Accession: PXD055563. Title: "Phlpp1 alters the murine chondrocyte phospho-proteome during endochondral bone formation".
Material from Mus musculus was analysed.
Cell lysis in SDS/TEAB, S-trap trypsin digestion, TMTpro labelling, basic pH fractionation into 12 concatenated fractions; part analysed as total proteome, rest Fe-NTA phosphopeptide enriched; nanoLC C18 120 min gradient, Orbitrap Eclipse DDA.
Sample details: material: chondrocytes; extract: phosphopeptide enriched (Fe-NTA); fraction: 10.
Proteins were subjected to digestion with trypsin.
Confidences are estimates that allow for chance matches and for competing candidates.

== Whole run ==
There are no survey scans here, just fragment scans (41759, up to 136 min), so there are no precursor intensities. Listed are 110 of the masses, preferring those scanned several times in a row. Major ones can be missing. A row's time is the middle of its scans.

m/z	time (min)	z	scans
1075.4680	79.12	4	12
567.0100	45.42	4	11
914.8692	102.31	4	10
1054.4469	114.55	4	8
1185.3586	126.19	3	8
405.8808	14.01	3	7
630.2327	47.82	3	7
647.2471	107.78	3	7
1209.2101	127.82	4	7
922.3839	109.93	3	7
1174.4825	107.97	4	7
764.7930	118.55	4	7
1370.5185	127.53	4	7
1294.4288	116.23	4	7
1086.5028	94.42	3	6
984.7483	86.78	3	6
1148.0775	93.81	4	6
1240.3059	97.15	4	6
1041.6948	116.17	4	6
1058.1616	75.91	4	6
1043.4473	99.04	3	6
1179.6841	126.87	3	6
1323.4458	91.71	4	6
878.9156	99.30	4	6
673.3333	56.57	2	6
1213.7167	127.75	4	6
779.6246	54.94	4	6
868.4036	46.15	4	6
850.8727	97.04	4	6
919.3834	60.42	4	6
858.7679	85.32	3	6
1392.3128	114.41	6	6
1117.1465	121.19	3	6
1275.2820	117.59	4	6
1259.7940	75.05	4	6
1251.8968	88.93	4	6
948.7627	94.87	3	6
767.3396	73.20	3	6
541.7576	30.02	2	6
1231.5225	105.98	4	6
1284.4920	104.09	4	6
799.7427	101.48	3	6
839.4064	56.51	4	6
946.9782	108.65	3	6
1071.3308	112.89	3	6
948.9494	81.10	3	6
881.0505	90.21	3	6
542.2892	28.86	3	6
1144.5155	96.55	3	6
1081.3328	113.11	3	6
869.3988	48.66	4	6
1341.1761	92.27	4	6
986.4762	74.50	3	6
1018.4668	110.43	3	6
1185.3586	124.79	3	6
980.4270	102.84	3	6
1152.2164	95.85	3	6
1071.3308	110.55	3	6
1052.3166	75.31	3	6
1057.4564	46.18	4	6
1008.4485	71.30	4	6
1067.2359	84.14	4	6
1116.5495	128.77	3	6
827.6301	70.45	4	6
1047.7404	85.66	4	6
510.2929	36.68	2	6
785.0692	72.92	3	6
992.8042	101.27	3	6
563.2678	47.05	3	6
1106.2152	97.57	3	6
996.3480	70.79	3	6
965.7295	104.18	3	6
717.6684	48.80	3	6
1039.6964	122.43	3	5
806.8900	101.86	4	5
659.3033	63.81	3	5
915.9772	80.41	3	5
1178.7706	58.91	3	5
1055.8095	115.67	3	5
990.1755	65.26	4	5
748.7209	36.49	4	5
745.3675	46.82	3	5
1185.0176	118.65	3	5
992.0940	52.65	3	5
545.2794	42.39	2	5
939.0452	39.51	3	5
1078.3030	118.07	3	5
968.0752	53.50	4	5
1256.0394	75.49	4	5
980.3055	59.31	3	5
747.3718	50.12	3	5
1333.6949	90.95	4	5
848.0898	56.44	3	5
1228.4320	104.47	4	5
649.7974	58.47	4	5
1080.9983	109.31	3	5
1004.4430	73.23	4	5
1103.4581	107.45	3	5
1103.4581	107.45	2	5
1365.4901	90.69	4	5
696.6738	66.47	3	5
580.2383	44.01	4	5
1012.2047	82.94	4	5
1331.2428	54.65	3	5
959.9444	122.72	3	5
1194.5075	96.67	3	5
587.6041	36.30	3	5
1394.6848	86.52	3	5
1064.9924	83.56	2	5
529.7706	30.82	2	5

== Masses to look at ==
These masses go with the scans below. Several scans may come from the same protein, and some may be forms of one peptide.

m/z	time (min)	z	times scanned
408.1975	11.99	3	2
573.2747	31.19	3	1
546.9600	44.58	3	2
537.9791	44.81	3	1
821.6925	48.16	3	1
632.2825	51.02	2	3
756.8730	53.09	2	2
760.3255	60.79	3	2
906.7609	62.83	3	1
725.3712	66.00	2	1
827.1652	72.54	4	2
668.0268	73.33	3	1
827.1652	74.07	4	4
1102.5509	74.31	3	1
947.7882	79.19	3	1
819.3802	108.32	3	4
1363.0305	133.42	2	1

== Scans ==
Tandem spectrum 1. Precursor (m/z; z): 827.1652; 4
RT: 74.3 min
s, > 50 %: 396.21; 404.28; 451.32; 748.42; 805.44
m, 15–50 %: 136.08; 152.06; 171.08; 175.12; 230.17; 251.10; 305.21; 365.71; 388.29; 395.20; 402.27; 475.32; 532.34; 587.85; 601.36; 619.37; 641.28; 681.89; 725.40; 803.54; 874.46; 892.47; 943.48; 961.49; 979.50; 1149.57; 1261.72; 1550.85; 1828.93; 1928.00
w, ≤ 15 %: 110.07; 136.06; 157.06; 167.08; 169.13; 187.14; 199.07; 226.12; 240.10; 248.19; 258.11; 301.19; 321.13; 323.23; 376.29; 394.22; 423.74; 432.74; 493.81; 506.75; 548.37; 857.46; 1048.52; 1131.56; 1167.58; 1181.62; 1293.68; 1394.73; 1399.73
Possible peptides: {"(tmtpro)-VAGSEGSSSTLVDYTSTSSTGGS(ph)PVRK(tmtpro)": "90%"}
Identified fragments: 451.32 [y1+]; 803.54 [y4+]; 402.27 [y4++]; 404.28 [b1+]; 475.32 [b2+]; 532.34 [b3+]; 619.37 [b4+]; 748.42 [b5+]; 805.44 [b6+]; 892.47 [b7+]; 979.50 [b8+]; 1167.58 [b10+]; 493.81 [y7-H3PO4++]; 587.85 [y9-H3PO4++]; 1261.72 [y10-H3PO4+]; 681.89 [y11-H3PO4++]; 725.40 [y12-H3PO4++]; 1550.85 [y13-H3PO4+]; 857.46 [y14-H3PO4++]; 1828.93 [y15-H3PO4+]; 1928.00 [y16-H3PO4+]; 601.36 [b4-H2O+]; 874.46 [b7-H2O+]; 961.49 [b8-H2O+]; 1048.52 [b9-H2O+]; 1149.57 [b10-H2O+]; 376.29 [a1+]; 136.08 [imm Y]; 305.21 [whole tag]

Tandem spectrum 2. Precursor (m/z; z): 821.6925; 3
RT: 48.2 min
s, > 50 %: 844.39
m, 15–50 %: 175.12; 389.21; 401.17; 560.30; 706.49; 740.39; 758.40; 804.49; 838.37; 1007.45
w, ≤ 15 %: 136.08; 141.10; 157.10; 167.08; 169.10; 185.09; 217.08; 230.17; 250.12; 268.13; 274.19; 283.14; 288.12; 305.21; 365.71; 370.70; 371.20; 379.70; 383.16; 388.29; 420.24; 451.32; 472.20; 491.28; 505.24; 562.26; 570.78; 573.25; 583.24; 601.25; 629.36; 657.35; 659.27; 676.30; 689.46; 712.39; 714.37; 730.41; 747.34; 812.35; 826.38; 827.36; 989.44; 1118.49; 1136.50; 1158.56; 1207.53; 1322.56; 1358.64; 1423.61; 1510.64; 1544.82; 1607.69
Possible peptides: {"(tmtpro)-DAS(ph)PTPSTDAEYPANGSGADR": "99%"}
Identified fragments: 175.12 [y1+]; 505.24 [y5+]; 562.26 [y6+]; 676.30 [y7+]; 747.34 [y8+]; 844.39 [y9+]; 1007.45 [y10+]; 1136.50 [y11+]; 1207.53 [y12+]; 1322.56 [y13+]; 1423.61 [y14+]; 1510.64 [y15+]; 1607.69 [y16+]; 420.24 [b1+]; 491.28 [b2+]; 659.27 [y7-NH3+]; 826.38 [y9-H2O+]; 827.36 [y9-NH3+]; 989.44 [y10-H2O+]; 1118.49 [y11-H2O+]; 560.30 [b3-H3PO4+]; 657.35 [b4-H3PO4+]; 758.40 [b5-H3PO4+]; 838.37 [b5-H2O+]; 1158.56 [b9-H3PO4+]; 1358.64 [b11-H3PO4+]; 141.10 [internal-PA-CO]; 157.10 [internal-PS-CO]; 167.08 [internal-PS-H2O]; 169.10 [internal-PA]; 185.09 [internal-PS]; 217.08 [internal-TD]; 283.14 [internal-PAN]; 288.12 [internal-TDA]; 401.17 [internal-PSTD]; 472.20 [internal-PSTDA]; 601.25 [internal-PSTDAE]; 136.08 [imm Y]; 305.21 [whole tag]

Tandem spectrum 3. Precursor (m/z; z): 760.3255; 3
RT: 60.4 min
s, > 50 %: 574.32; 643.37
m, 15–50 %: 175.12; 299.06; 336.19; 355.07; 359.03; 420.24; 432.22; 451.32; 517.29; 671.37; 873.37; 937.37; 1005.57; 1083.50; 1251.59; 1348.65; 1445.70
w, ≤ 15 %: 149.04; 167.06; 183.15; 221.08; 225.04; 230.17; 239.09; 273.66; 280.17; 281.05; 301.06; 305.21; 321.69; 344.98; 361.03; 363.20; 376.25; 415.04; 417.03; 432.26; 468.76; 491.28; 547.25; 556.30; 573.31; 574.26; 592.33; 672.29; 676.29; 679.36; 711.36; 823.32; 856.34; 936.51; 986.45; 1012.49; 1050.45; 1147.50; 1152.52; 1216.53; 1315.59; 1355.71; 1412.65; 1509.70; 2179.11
Possible peptides: {"(tmtpro)-DAT(ph)PPVS(ph)PINM(ox)EDQER": "99%"}
Identified fragments: 175.12 [y1+]; 432.22 [y3+]; 547.25 [y4+]; 676.29 [y5+]; 823.32 [y6+]; 937.37 [y7+]; 1050.45 [y8+]; 1147.50 [y9+]; 574.26 [y9++]; 420.24 [b1+]; 491.28 [b2+]; 672.29 [b3+]; 873.37 [y7-CH4SO+]; 986.45 [y8-CH4SO+]; 1083.50 [y9-CH4SO+]; 1216.53 [y10-H3PO4+]; 1315.59 [y11-H3PO4+]; 1412.65 [y12-H3PO4+]; 1509.70 [y13-H3PO4+]; 574.32 [b3-H3PO4+]; 671.37 [b4-H3PO4+]; 305.21 [whole tag]

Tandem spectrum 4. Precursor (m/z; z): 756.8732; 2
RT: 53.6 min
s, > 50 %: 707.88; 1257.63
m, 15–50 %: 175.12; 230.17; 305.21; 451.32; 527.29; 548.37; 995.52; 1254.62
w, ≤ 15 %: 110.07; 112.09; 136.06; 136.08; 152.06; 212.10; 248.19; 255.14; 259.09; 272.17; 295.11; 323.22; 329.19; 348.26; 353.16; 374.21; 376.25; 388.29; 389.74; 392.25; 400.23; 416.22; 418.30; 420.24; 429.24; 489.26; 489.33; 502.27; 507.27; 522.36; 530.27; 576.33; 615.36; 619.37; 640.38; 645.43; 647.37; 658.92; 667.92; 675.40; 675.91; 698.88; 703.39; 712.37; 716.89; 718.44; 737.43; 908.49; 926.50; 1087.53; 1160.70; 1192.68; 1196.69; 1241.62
Possible peptides: {"(tmtpro)-DSPVLS(ph)NSGPR": "99%"}
Identified fragments: 175.12 [y1+]; 272.17 [y2+]; 329.19 [y3+]; 416.22 [y4+]; 530.27 [y5+]; 420.24 [b1+]; 507.27 [b2+]; 703.39 [b4+]; 255.14 [y2-NH3+]; 712.37 [y7-H3PO4+]; 908.49 [y9-H3PO4+]; 995.52 [y10-H3PO4+]; 489.26 [b2-H2O+]; 392.25 [a1+]; 576.33 [a3+]; 675.40 [a4+]; 707.88 [prec-H3PO4++]; 112.09 [imm R-NH3]; 305.21 [whole tag]

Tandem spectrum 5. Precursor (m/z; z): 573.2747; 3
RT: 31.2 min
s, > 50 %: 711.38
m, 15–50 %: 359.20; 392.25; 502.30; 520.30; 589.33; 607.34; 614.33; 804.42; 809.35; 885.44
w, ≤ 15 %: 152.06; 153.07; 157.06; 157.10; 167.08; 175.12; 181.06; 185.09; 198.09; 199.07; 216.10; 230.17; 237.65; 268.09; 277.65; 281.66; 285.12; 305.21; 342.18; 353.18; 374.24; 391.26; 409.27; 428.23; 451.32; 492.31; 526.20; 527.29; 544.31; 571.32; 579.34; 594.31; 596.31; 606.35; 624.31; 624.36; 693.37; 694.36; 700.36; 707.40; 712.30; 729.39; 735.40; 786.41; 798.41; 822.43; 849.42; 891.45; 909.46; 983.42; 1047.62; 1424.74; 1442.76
Possible peptides: {"(tmtpro)-SQSQSSPSVS(ph)PSR": "99%"}
Identified fragments: 175.12 [y1+]; 359.20 [y3+]; 526.20 [y4+]; 712.30 [y6+]; 809.35 [y7+]; 983.42 [y9+]; 392.25 [b1+]; 520.30 [b2+]; 607.34 [b3+]; 735.40 [b4+]; 822.43 [b5+]; 909.46 [b6+]; 342.18 [y3-NH3+]; 428.23 [y4-H3PO4+]; 527.29 [y5-H3PO4+]; 614.33 [y6-H3PO4+]; 711.38 [y7-H3PO4+]; 798.41 [y8-H3PO4+]; 885.44 [y9-H3PO4+]; 502.30 [b2-H2O+]; 589.33 [b3-H2O+]; 804.42 [b5-H2O+]; 891.45 [b6-H2O+]; 492.31 [a2+]; 579.34 [a3+]; 707.40 [a4+]; 157.10 [internal-SP-CO]; 167.08 [internal-SP-H2O]; 185.09 [internal-SP]; 198.09 [internal-QS-H2O]; 216.10 [internal-QS]; 305.21 [whole tag]

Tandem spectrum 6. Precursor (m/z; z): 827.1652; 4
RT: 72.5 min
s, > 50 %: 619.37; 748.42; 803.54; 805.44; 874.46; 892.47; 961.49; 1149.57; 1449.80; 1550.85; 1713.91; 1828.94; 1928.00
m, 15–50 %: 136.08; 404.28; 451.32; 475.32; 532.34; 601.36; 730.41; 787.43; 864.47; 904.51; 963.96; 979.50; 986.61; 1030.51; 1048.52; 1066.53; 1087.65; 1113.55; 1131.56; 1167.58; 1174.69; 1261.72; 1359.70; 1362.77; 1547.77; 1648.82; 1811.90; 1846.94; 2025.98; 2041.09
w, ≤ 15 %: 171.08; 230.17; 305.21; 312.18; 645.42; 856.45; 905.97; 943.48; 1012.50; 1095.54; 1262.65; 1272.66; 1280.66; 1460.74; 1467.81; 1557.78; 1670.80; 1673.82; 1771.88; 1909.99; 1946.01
Same precursor as scan 1, but 2 min earlier. The peaks in common include scan 1's b4+, b5+, b6+, b7+, b8+, b10+, y1+ and y4+.
Possible peptides: {"(tmtpro)-VAGSEGSSSTLVDYTSTSSTGGS(ph)PVRK(tmtpro)": "98%"}
Identified fragments: 451.32 [y1+]; 803.54 [y4+]; 1272.66 [y9+]; 1359.70 [y10+]; 1460.74 [y11+]; 1547.77 [y12+]; 1648.82 [y13+]; 1811.90 [y14+]; 963.96 [y15++]; 2025.98 [y16+]; 404.28 [b1+]; 475.32 [b2+]; 532.34 [b3+]; 619.37 [b4+]; 748.42 [b5+]; 805.44 [b6+]; 892.47 [b7+]; 979.50 [b8+]; 1066.53 [b9+]; 1167.58 [b10+]; 1280.66 [b11+]; 986.61 [y7-H3PO4+]; 1087.65 [y8-H3PO4+]; 1174.69 [y9-H3PO4+]; 1261.72 [y10-H3PO4+]; 1362.77 [y11-H3PO4+]; 1449.80 [y12-H3PO4+]; 1550.85 [y13-H3PO4+]; 1713.91 [y14-H3PO4+]; 1828.94 [y15-H3PO4+]; 1928.00 [y16-H3PO4+]; 2041.09 [y17-H3PO4+]; 601.36 [b4-H2O+]; 730.41 [b5-H2O+]; 787.43 [b6-H2O+]; 874.46 [b7-H2O+]; 961.49 [b8-H2O+]; 1048.52 [b9-H2O+]; 1149.57 [b10-H2O+]; 1262.65 [b11-H2O+]; 864.47 [a7+]; 136.08 [imm Y]; 305.21 [whole tag]

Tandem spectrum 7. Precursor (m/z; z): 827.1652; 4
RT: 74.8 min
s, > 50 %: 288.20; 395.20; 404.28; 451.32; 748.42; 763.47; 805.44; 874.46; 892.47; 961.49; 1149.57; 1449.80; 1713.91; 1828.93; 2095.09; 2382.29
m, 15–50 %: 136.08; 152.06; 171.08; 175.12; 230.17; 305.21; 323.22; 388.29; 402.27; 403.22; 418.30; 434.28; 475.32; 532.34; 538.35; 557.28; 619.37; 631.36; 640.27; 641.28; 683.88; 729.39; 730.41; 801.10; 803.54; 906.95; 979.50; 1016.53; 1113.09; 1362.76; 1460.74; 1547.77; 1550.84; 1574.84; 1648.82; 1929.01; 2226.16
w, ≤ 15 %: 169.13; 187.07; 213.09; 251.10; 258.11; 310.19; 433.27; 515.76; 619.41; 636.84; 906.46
Same precursor as scan 1 and at about the same time. The peaks in common include that scan's b4+, b5+, b6+, b7+, b8+, y1+, y4+ and y4++.
Possible peptides: {"(tmtpro)-VAGSEGSSSTLVDYTSTSSTGGS(ph)PVRK(tmtpro)": "55%", "(tmtpro)-VAGSEGSSSTLVDYTSTSS(ph)TGGSPVRK(tmtpro)": "25%", "(tmtpro)-VAGSEGSSSTLVDYTSTSST(ph)GGSPVRK(tmtpro)": "10%"}
The fragments leave the site open.
Identified fragments for the first candidate: 451.32 [y1+]; 803.54 [y4+]; 402.27 [y4++]; 636.84 [y9++]; 1460.74 [y11+]; 1547.77 [y12+]; 1648.82 [y13+]; 404.28 [b1+]; 475.32 [b2+]; 532.34 [b3+]; 619.37 [b4+]; 748.42 [b5+]; 805.44 [b6+]; 892.47 [b7+]; 979.50 [b8+]; 631.36 [y10-H3PO4++]; 1362.76 [y11-H3PO4+]; 1449.80 [y12-H3PO4+]; 1550.84 [y13-H3PO4+]; 1713.91 [y14-H3PO4+]; 1828.93 [y15-H3PO4+]; 730.41 [b5-H2O+]; 874.46 [b7-H2O+]; 961.49 [b8-H2O+]; 1149.57 [b10-H2O+]; 187.07 [internal-EG]; 136.08 [imm Y]; 305.21 [whole tag]

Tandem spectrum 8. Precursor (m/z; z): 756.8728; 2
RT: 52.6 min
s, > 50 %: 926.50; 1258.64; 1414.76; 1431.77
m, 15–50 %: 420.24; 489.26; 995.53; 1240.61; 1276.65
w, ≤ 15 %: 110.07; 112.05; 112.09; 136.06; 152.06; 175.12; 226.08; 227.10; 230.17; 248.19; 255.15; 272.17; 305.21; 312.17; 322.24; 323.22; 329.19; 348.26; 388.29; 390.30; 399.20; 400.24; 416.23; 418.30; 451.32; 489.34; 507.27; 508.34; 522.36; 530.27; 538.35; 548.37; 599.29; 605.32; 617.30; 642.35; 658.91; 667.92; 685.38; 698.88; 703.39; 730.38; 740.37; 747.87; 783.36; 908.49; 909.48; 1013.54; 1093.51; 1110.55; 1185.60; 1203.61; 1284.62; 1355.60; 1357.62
The same precursor as scan 4. A modification may sit on another residue here, which would move the fragments between the two sites. Shared peaks include scan 4's b1+, y1+, y2+, y3+, y4+ and y5+.
Possible peptides: {"(tmtpro)-DS(ph)PVLSNSGPR": "99%"}
Identified fragments: 175.12 [y1+]; 272.17 [y2+]; 329.19 [y3+]; 416.23 [y4+]; 530.27 [y5+]; 617.30 [y6+]; 730.38 [y7+]; 926.50 [y9+]; 1093.51 [y10+]; 420.24 [b1+]; 783.36 [b4+]; 255.15 [y2-NH3+]; 312.17 [y3-NH3+]; 399.20 [y4-NH3+]; 599.29 [y6-H2O+]; 908.49 [y9-H2O+]; 909.48 [y9-NH3+]; 995.53 [y10-H3PO4+]; 489.26 [b2-H3PO4+]; 685.38 [b4-H3PO4+]; 747.87 [prec-H2O++]; 112.09 [imm R-NH3]; 305.21 [whole tag]

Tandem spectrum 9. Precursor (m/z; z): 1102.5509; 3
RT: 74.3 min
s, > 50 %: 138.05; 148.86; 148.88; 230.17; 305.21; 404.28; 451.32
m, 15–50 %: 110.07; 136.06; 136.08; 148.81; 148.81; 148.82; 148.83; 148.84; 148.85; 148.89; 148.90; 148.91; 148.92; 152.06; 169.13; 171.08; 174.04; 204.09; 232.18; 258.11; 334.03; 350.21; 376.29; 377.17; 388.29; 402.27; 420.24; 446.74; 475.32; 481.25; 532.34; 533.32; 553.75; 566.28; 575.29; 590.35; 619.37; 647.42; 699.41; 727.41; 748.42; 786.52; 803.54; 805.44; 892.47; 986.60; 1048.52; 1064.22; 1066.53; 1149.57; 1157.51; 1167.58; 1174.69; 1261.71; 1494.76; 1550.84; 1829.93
The same neutral mass as scan 1, at another charge and at about the same time. Recurring here: that scan's b4+, b5+, b6+, b7+, b10+, y1+, y4+ and y4++.
Possible peptides: {"(tmtpro)-VAGSEGSSSTLVDYTSTSSTGGS(ph)PVRK(tmtpro)": "95%"}
Identified fragments: 451.32 [y1+]; 803.54 [y4+]; 402.27 [y4++]; 404.28 [b1+]; 475.32 [b2+]; 532.34 [b3+]; 619.37 [b4+]; 748.42 [b5+]; 805.44 [b6+]; 892.47 [b7+]; 1066.53 [b9+]; 1167.58 [b10+]; 1494.76 [b13+]; 786.52 [y4-NH3+]; 986.60 [y7-H3PO4+]; 1174.69 [y9-H3PO4+]; 1261.71 [y10-H3PO4+]; 1550.84 [y13-H3PO4+]; 1048.52 [b9-H2O+]; 1149.57 [b10-H2O+]; 376.29 [a1+]; 136.08 [imm Y]; 305.21 [whole tag]

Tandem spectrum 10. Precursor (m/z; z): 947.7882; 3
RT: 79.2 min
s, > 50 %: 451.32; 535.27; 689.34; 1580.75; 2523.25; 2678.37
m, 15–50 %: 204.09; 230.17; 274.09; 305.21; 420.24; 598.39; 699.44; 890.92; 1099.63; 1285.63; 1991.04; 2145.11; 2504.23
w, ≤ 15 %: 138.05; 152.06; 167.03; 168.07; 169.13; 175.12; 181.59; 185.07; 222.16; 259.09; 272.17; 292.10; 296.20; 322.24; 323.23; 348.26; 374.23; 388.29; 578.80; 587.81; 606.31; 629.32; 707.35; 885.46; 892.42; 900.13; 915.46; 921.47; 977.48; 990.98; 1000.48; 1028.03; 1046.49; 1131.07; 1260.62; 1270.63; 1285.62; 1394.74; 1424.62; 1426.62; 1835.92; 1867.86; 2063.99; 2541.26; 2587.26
Possible peptides: {"(tmtpro)-DDAT(ph)PVRDEPM(ox)DAESITFK(tmtpro)": "98%"}
Identified fragments: 451.32 [y1+]; 598.39 [y2+]; 699.44 [y3+]; 1099.63 [y7+]; 1028.03 [y15++]; 420.24 [b1+]; 535.27 [b2+]; 606.31 [b3+]; 1394.74 [y10-CH4SO+]; 1991.04 [y15-CH4SO+]; 689.34 [b4-H3PO4+]; 885.46 [b6-H3PO4+]; 578.80 [b8-H3PO4++]; 1285.63 [b9-H3PO4+]; 305.21 [whole tag]

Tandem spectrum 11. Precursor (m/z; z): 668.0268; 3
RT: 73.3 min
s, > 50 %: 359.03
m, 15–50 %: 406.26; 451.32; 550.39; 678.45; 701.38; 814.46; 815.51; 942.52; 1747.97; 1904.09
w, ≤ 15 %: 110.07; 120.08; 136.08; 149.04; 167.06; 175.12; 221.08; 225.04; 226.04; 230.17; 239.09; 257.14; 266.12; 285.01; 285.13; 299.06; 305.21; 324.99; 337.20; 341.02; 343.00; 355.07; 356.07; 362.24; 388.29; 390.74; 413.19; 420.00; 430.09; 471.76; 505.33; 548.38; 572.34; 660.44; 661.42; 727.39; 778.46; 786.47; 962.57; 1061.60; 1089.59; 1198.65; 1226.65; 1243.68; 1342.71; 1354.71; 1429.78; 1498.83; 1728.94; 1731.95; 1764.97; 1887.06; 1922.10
Possible peptides: {"(tmtpro)-TPS(ph)EIQFHQVK(tmtpro)": "98%"}
Identified fragments: 451.32 [y1+]; 550.39 [y2+]; 678.45 [y3+]; 815.51 [y4+]; 962.57 [y5+]; 406.26 [b1+]; 660.44 [y3-H2O+]; 661.42 [y3-NH3+]; 1498.83 [y10-H3PO4+]; 572.34 [b3-H3PO4+]; 701.38 [b4-H3PO4+]; 814.46 [b5-H3PO4+]; 942.52 [b6-H3PO4+]; 1089.59 [b7-H3PO4+]; 1226.65 [b8-H3PO4+]; 1354.71 [b9-H3PO4+]; 727.39 [b10-H3PO4++]; 257.14 [internal-FH-CO]; 266.12 [internal-HQ]; 285.13 [internal-FH]; 413.19 [internal-QFH]; 110.07 [imm H]; 120.08 [imm F]; 305.21 [whole tag]

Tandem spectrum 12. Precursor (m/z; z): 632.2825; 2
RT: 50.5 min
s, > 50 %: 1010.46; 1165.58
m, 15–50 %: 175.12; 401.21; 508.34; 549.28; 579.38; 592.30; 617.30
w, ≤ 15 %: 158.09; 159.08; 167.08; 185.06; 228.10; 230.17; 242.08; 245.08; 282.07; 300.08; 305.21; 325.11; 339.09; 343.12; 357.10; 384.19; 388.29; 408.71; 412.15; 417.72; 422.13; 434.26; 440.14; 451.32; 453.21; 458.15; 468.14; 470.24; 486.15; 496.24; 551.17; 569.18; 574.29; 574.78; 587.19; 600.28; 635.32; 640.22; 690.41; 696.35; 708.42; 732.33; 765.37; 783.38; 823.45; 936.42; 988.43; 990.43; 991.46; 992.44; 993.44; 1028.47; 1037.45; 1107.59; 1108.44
Possible peptides: {"(tmtpro)-EDFS(ph)PER": "65%", "something else": "35%"}
Identified fragments: 175.12 [y1+]; 401.21 [y3+]; 434.26 [b1+]; 549.28 [b2+]; 696.35 [b3+]; 158.09 [y1-NH3+]; 384.19 [y3-NH3+]; 470.24 [y4-H3PO4+]; 617.30 [y5-H3PO4+]; 732.33 [y6-H3PO4+]; 765.37 [b4-H3PO4+]; 991.46 [b6-H3PO4+]; 305.21 [whole tag]

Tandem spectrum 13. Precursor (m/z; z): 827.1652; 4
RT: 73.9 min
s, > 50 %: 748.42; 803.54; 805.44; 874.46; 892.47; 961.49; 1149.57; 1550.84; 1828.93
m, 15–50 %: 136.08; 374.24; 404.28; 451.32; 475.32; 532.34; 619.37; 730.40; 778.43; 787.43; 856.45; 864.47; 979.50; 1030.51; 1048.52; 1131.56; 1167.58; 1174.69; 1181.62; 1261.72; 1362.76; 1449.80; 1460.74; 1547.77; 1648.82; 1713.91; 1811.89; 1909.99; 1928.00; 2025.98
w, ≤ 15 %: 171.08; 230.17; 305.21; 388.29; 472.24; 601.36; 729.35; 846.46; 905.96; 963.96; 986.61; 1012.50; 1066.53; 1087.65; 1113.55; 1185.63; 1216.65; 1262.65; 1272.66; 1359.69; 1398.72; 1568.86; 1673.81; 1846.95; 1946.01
The same precursor as scan 1 and at about the same time. Shared peaks include that scan's b4+, b5+, b6+, b7+, b8+, b10+, y1+ and y4+.
Possible peptides: {"(tmtpro)-VAGSEGSSSTLVDYTSTSSTGGS(ph)PVRK(tmtpro)": "98%"}
Identified fragments: 451.32 [y1+]; 803.54 [y4+]; 1185.63 [y8+]; 1272.66 [y9+]; 1359.69 [y10+]; 1460.74 [y11+]; 1547.77 [y12+]; 1648.82 [y13+]; 1811.89 [y14+]; 963.96 [y15++]; 2025.98 [y16+]; 404.28 [b1+]; 475.32 [b2+]; 532.34 [b3+]; 619.37 [b4+]; 748.42 [b5+]; 805.44 [b6+]; 892.47 [b7+]; 979.50 [b8+]; 1066.53 [b9+]; 1167.58 [b10+]; 986.61 [y7-H3PO4+]; 1087.65 [y8-H3PO4+]; 1174.69 [y9-H3PO4+]; 1261.72 [y10-H3PO4+]; 1362.76 [y11-H3PO4+]; 1449.80 [y12-H3PO4+]; 1550.84 [y13-H3PO4+]; 1713.91 [y14-H3PO4+]; 1828.93 [y15-H3PO4+]; 1928.00 [y16-H3PO4+]; 601.36 [b4-H2O+]; 730.40 [b5-H2O+]; 787.43 [b6-H2O+]; 874.46 [b7-H2O+]; 961.49 [b8-H2O+]; 1048.52 [b9-H2O+]; 1149.57 [b10-H2O+]; 1262.65 [b11-H2O+]; 864.47 [a7+]; 136.08 [imm Y]; 305.21 [whole tag]

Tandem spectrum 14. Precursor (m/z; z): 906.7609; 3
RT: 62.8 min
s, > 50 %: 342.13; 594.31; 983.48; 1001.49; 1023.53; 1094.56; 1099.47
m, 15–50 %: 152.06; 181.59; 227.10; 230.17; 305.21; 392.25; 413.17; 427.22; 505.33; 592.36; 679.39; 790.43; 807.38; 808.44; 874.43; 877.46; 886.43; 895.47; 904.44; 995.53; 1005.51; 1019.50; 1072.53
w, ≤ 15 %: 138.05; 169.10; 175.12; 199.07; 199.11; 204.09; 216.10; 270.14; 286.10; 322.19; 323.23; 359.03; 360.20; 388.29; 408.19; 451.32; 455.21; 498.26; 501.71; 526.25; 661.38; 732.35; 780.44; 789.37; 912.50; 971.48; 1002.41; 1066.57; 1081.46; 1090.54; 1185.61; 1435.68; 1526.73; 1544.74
Possible peptides: {"(tmtpro)-SLSSESQAPEDIAPPGSS(ph)PHANR": "85%", "(tmtpro)-SLSSESQAPEDIAPPGS(ph)SPHANR": "15%"}
The fragments leave the site open.
Identified fragments for the first candidate: 175.12 [y1+]; 360.20 [y3+]; 594.31 [y5+]; 1002.41 [y9+]; 501.71 [y9++]; 1099.47 [y10+]; 392.25 [b1+]; 505.33 [b2+]; 592.36 [b3+]; 679.39 [b4+]; 808.44 [b5+]; 895.47 [b6+]; 1023.53 [b7+]; 1094.56 [b8+]; 1435.68 [b11+]; 807.38 [y8-H3PO4+]; 904.44 [y9-H3PO4+]; 1001.49 [y10-H3PO4+]; 1081.46 [y10-H2O+]; 1072.53 [y11-H3PO4+]; 1185.61 [y12-H3PO4+]; 1526.73 [y15-H3PO4+]; 661.38 [b4-H2O+]; 790.43 [b5-H2O+]; 877.46 [b6-H2O+]; 1005.51 [b7-H2O+]; 780.44 [a5+]; 995.53 [a7+]; 1066.57 [a8+]; 169.10 [internal-AP]; 199.11 [internal-PE-CO]; 216.10 [internal-SQ]; 227.10 [internal-PE]; 342.13 [internal-PED]; 413.17 [internal-APED]; 455.21 [internal-PEDI]; 526.25 [internal-PEDIA]; 305.21 [whole tag]

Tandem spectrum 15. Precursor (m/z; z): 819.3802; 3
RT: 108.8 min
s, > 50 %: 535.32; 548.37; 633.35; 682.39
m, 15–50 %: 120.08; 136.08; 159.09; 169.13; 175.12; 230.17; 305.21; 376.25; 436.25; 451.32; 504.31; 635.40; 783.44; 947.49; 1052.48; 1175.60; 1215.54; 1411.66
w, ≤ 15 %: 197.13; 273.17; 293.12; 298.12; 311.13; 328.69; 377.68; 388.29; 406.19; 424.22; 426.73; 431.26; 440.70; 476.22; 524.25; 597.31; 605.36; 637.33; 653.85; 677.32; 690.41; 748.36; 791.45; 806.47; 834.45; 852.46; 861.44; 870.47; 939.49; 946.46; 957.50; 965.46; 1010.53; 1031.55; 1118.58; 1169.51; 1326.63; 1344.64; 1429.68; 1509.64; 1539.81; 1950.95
Possible peptides: {"(tmtpro)-AQEWQPVYSMS(ph)QLSFDR": "90%", "(tmtpro)-AQEWQPVYS(ph)MSQLSFDR": "10%"}
The fragments leave the site open.
Identified fragments for the first candidate: 175.12 [y1+]; 524.25 [y4+]; 637.33 [y5+]; 1509.64 [y12+]; 376.25 [b1+]; 504.31 [b2+]; 633.35 [b3+]; 947.49 [b5+]; 748.36 [y6-NH3+]; 1052.48 [y9-H3PO4+]; 1215.54 [y10-H3PO4+]; 1411.66 [y12-H3PO4+]; 605.36 [a3+]; 120.08 [imm F]; 136.08 [imm Y]; 159.09 [imm W]; 305.21 [whole tag]

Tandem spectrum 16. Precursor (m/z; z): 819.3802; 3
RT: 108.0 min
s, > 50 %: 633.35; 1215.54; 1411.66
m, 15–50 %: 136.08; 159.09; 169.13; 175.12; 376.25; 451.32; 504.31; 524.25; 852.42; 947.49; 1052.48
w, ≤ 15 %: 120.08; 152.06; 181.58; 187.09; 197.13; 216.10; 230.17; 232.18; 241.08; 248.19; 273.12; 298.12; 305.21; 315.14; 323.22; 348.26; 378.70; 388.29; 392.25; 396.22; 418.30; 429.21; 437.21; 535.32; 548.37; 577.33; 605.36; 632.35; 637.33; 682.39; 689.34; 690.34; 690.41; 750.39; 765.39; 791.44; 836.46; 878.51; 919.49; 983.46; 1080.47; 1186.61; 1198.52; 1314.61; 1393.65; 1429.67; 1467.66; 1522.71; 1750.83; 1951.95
Same precursor as scan 15. A modification may sit on another residue here, which would move the fragments between the two sites. Shared peaks include that scan's b1+, b2+, b3+, b5+, y1+, y4+ and y5+.
Possible peptides: {"(tmtpro)-AQEWQPVYS(ph)MSQLSFDR": "99%"}
Identified fragments: 175.12 [y1+]; 437.21 [y3+]; 524.25 [y4+]; 637.33 [y5+]; 765.39 [y6+]; 852.42 [y7+]; 983.46 [y8+]; 376.25 [b1+]; 504.31 [b2+]; 633.35 [b3+]; 947.49 [b5+]; 273.12 [y2-NH3+]; 1052.48 [y9-H3PO4+]; 1215.54 [y10-H3PO4+]; 1314.61 [y11-H3PO4+]; 1411.66 [y12-H3PO4+]; 348.26 [a1+]; 605.36 [a3+]; 919.49 [a5+]; 169.13 [internal-PV-CO]; 197.13 [internal-PV]; 216.10 [internal-SQ]; 315.14 [internal-WQ]; 120.08 [imm F]; 136.08 [imm Y]; 159.09 [imm W]; 305.21 [whole tag]

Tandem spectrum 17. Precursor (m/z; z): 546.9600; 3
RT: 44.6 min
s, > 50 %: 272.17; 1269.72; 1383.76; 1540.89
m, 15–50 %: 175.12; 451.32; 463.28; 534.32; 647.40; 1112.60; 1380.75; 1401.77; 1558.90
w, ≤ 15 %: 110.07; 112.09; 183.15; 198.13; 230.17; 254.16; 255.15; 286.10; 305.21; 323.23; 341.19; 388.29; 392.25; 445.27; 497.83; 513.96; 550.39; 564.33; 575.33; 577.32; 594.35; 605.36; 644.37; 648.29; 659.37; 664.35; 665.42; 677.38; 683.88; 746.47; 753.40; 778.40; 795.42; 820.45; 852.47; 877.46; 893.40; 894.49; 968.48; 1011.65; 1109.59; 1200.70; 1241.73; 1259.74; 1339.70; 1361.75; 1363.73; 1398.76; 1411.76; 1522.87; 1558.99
Possible peptides: {"(tmtpro)-SAAIVNSPRS(ph)PR": "99%"}
Identified fragments: 175.12 [y1+]; 272.17 [y2+]; 893.40 [y7+]; 392.25 [b1+]; 463.28 [b2+]; 534.32 [b3+]; 647.40 [b4+]; 746.47 [b5+]; 1200.70 [b9+]; 254.16 [y2-H2O+]; 255.15 [y2-NH3+]; 341.19 [y3-H3PO4+]; 594.35 [y5-H3PO4+]; 795.42 [y7-H3PO4+]; 894.49 [y8-H3PO4+]; 575.33 [y11-H3PO4++]; 445.27 [b2-H2O+]; 1269.72 [b10-H3PO4+]; 112.09 [imm R-NH3]; 305.21 [whole tag]

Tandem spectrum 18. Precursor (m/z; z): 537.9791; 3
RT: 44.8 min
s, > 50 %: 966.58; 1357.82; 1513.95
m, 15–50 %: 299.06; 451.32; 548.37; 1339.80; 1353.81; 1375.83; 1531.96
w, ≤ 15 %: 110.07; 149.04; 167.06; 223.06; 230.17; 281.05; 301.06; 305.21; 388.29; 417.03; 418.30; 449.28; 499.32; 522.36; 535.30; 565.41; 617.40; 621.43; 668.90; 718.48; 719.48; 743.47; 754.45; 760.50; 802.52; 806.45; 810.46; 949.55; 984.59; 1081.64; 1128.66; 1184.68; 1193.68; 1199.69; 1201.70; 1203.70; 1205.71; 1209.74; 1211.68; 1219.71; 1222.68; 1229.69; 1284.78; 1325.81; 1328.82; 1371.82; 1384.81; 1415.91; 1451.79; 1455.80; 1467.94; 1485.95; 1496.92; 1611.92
Possible peptides: {"(tmtpro)-LSVRHS(ph)PK(tmtpro)": "99%"}
Identified fragments: 451.32 [y1+]; 548.37 [y2+]; 418.30 [b1+]; 760.50 [b4+]; 449.28 [b5++]; 617.40 [y3-H3PO4+]; 754.45 [y4-H3PO4+]; 743.47 [b4-NH3+]; 966.58 [b6-H3PO4+]; 1611.92 [prec+]; 110.07 [imm H]; 305.21 [whole tag]

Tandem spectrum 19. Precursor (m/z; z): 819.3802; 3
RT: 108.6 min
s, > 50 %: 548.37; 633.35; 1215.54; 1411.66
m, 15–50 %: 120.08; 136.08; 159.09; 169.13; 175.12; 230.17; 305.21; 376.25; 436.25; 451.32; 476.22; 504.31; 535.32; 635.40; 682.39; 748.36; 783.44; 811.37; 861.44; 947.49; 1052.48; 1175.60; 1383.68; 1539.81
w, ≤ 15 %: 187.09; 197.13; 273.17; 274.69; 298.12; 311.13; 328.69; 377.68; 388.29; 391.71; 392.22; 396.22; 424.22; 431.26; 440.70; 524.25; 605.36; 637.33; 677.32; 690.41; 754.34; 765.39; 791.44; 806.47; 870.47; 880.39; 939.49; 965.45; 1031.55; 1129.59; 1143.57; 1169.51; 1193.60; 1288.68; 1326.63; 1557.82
The same precursor as scan 15 and at about the same time. The peaks in common include scan 15's b1+, b2+, b3+, b5+, y1+, y4+ and y5+.
Possible peptides: {"(tmtpro)-AQEWQPVYSMS(ph)QLSFDR": "85%", "(tmtpro)-AQEWQPVYS(ph)MSQLSFDR": "10%"}
The fragments leave the site open.
Identified fragments for the first candidate: 175.12 [y1+]; 524.25 [y4+]; 637.33 [y5+]; 765.39 [y6+]; 376.25 [b1+]; 504.31 [b2+]; 633.35 [b3+]; 947.49 [b5+]; 748.36 [y6-NH3+]; 965.45 [y8-H3PO4+]; 1052.48 [y9-H3PO4+]; 1215.54 [y10-H3PO4+]; 1411.66 [y12-H3PO4+]; 605.36 [a3+]; 169.13 [internal-PV-CO]; 197.13 [internal-PV]; 120.08 [imm F]; 136.08 [imm Y]; 159.09 [imm W]; 305.21 [whole tag]

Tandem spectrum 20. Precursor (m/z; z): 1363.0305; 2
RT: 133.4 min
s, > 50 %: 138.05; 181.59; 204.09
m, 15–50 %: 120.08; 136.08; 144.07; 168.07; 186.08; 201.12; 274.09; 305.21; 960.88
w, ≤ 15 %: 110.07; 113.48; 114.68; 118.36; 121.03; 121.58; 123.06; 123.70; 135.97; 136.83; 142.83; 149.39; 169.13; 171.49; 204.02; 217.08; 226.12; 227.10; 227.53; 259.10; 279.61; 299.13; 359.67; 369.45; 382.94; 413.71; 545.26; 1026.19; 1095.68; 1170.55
Possible peptides: {"(ac)-AQGAMRFC(cam)S(ph)EGDC(cam)AIS(ph)PPRC(cam)PR": "60%", "something else": "40%"}
Identified fragments: 299.13 [b3+]; 120.08 [imm F]

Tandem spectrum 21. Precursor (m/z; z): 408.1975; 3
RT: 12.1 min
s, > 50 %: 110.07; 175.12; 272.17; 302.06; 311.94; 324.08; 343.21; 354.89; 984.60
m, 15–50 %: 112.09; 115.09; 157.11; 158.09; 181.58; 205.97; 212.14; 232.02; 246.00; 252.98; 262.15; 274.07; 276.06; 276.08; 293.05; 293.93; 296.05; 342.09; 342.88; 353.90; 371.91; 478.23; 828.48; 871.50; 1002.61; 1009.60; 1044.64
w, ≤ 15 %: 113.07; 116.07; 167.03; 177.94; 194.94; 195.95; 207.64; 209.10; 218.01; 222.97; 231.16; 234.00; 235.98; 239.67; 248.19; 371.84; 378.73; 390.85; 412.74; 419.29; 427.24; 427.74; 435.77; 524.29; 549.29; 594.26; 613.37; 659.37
Possible peptides: no reliable match

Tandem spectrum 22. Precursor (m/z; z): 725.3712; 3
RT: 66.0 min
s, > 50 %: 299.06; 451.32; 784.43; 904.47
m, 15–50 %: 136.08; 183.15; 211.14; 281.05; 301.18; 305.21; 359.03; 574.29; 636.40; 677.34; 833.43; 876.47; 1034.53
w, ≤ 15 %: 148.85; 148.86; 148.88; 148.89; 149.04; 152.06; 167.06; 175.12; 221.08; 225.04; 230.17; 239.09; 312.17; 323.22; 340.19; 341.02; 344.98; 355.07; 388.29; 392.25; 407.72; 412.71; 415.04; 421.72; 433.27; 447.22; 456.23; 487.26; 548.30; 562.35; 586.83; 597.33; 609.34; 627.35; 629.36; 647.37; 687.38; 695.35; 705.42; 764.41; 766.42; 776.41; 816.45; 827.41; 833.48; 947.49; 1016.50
Possible peptides: {"(tmtpro)-QEDVGAPLEQS(ph)GQK(tmtpro)": "98%"}
Identified fragments: 451.32 [y1+]; 636.40 [y3+]; 433.27 [b1+]; 677.34 [b3+]; 776.41 [b4+]; 833.43 [b5+]; 904.47 [b6+]; 562.35 [y2-NH3+]; 705.42 [y4-H3PO4+]; 833.48 [y5-H3PO4+]; 586.83 [y8-H3PO4++]; 876.47 [a6+]; 340.19 [internal-PLE]; 305.21 [whole tag]

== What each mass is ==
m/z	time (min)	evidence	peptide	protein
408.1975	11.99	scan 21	no label	-
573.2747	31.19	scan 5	(tmtpro)-SQSQSSPSVS(ph)PSR	Rbbp6
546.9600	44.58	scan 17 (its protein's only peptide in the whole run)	(tmtpro)-SAAIVNSPRS(ph)PR	Rfx5 (rests on one peptide)
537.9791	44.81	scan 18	(tmtpro)-LSVRHS(ph)PK(tmtpro)	Eps8l2
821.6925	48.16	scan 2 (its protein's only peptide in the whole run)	(tmtpro)-DAS(ph)PTPSTDAEYPANGSGADR	Nck2 (rests on one peptide)
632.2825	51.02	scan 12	(tmtpro)-EDFS(ph)PER (uncertain)	Rbbp6, if the peptide is right
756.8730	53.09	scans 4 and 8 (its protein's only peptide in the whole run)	(tmtpro)-DS(ph)PVLSNSGPR	Atp13a1 (rests on one peptide)
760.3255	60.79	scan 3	(tmtpro)-DAT(ph)PPVS(ph)PINM(ox)EDQER	Junb
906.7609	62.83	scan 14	(tmtpro)-SLSSESQAPEDIAPPGSS(ph)PHANR (site uncertain)	Eps8l2
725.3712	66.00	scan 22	(tmtpro)-QEDVGAPLEQS(ph)GQK(tmtpro)	Eps8l2
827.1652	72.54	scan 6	(tmtpro)-VAGSEGSSSTLVDYTSTSSTGGS(ph)PVRK(tmtpro)	Rbbp6
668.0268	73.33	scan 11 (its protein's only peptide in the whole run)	(tmtpro)-TPS(ph)EIQFHQVK(tmtpro)	Map4k2 (rests on one peptide)
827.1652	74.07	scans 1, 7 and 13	(tmtpro)-VAGSEGSSSTLVDYTSTSSTGGS(ph)PVRK(tmtpro)	Rbbp6
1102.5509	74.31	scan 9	(tmtpro)-VAGSEGSSSTLVDYTSTSSTGGS(ph)PVRK(tmtpro)	Rbbp6
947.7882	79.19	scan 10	(tmtpro)-DDAT(ph)PVRDEPM(ox)DAESITFK(tmtpro)	Rbbp6
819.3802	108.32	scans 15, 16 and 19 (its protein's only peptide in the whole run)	(tmtpro)-AQEWQPVYS(ph)MSQLSFDR	Jak1 (rests on one peptide)
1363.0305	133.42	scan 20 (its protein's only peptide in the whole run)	(ac)-AQGAMRFC(cam)S(ph)EGDC(cam)AIS(ph)PPRC(cam)PR (uncertain)	Psd, if the peptide is right (rests on one peptide)

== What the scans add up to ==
- Scans 1, 5, 6, 7, 9, 10 and 13: 3 peptides of E3 ubiquitin-protein ligase RBBP6 (Rbbp6, P97868). These scans cover residues 982-1000, 1256-1282 and 1690-1702 of its 1790 residues. Scan 12 may belong here too.
- Scans 14, 18 and 22: 3 peptides of Epidermal growth factor receptor kinase substrate 8-like protein 2 (Eps8l2, Q99K30). These scans cover residues 457-464, 466-488 and 554-567 of its 729 residues.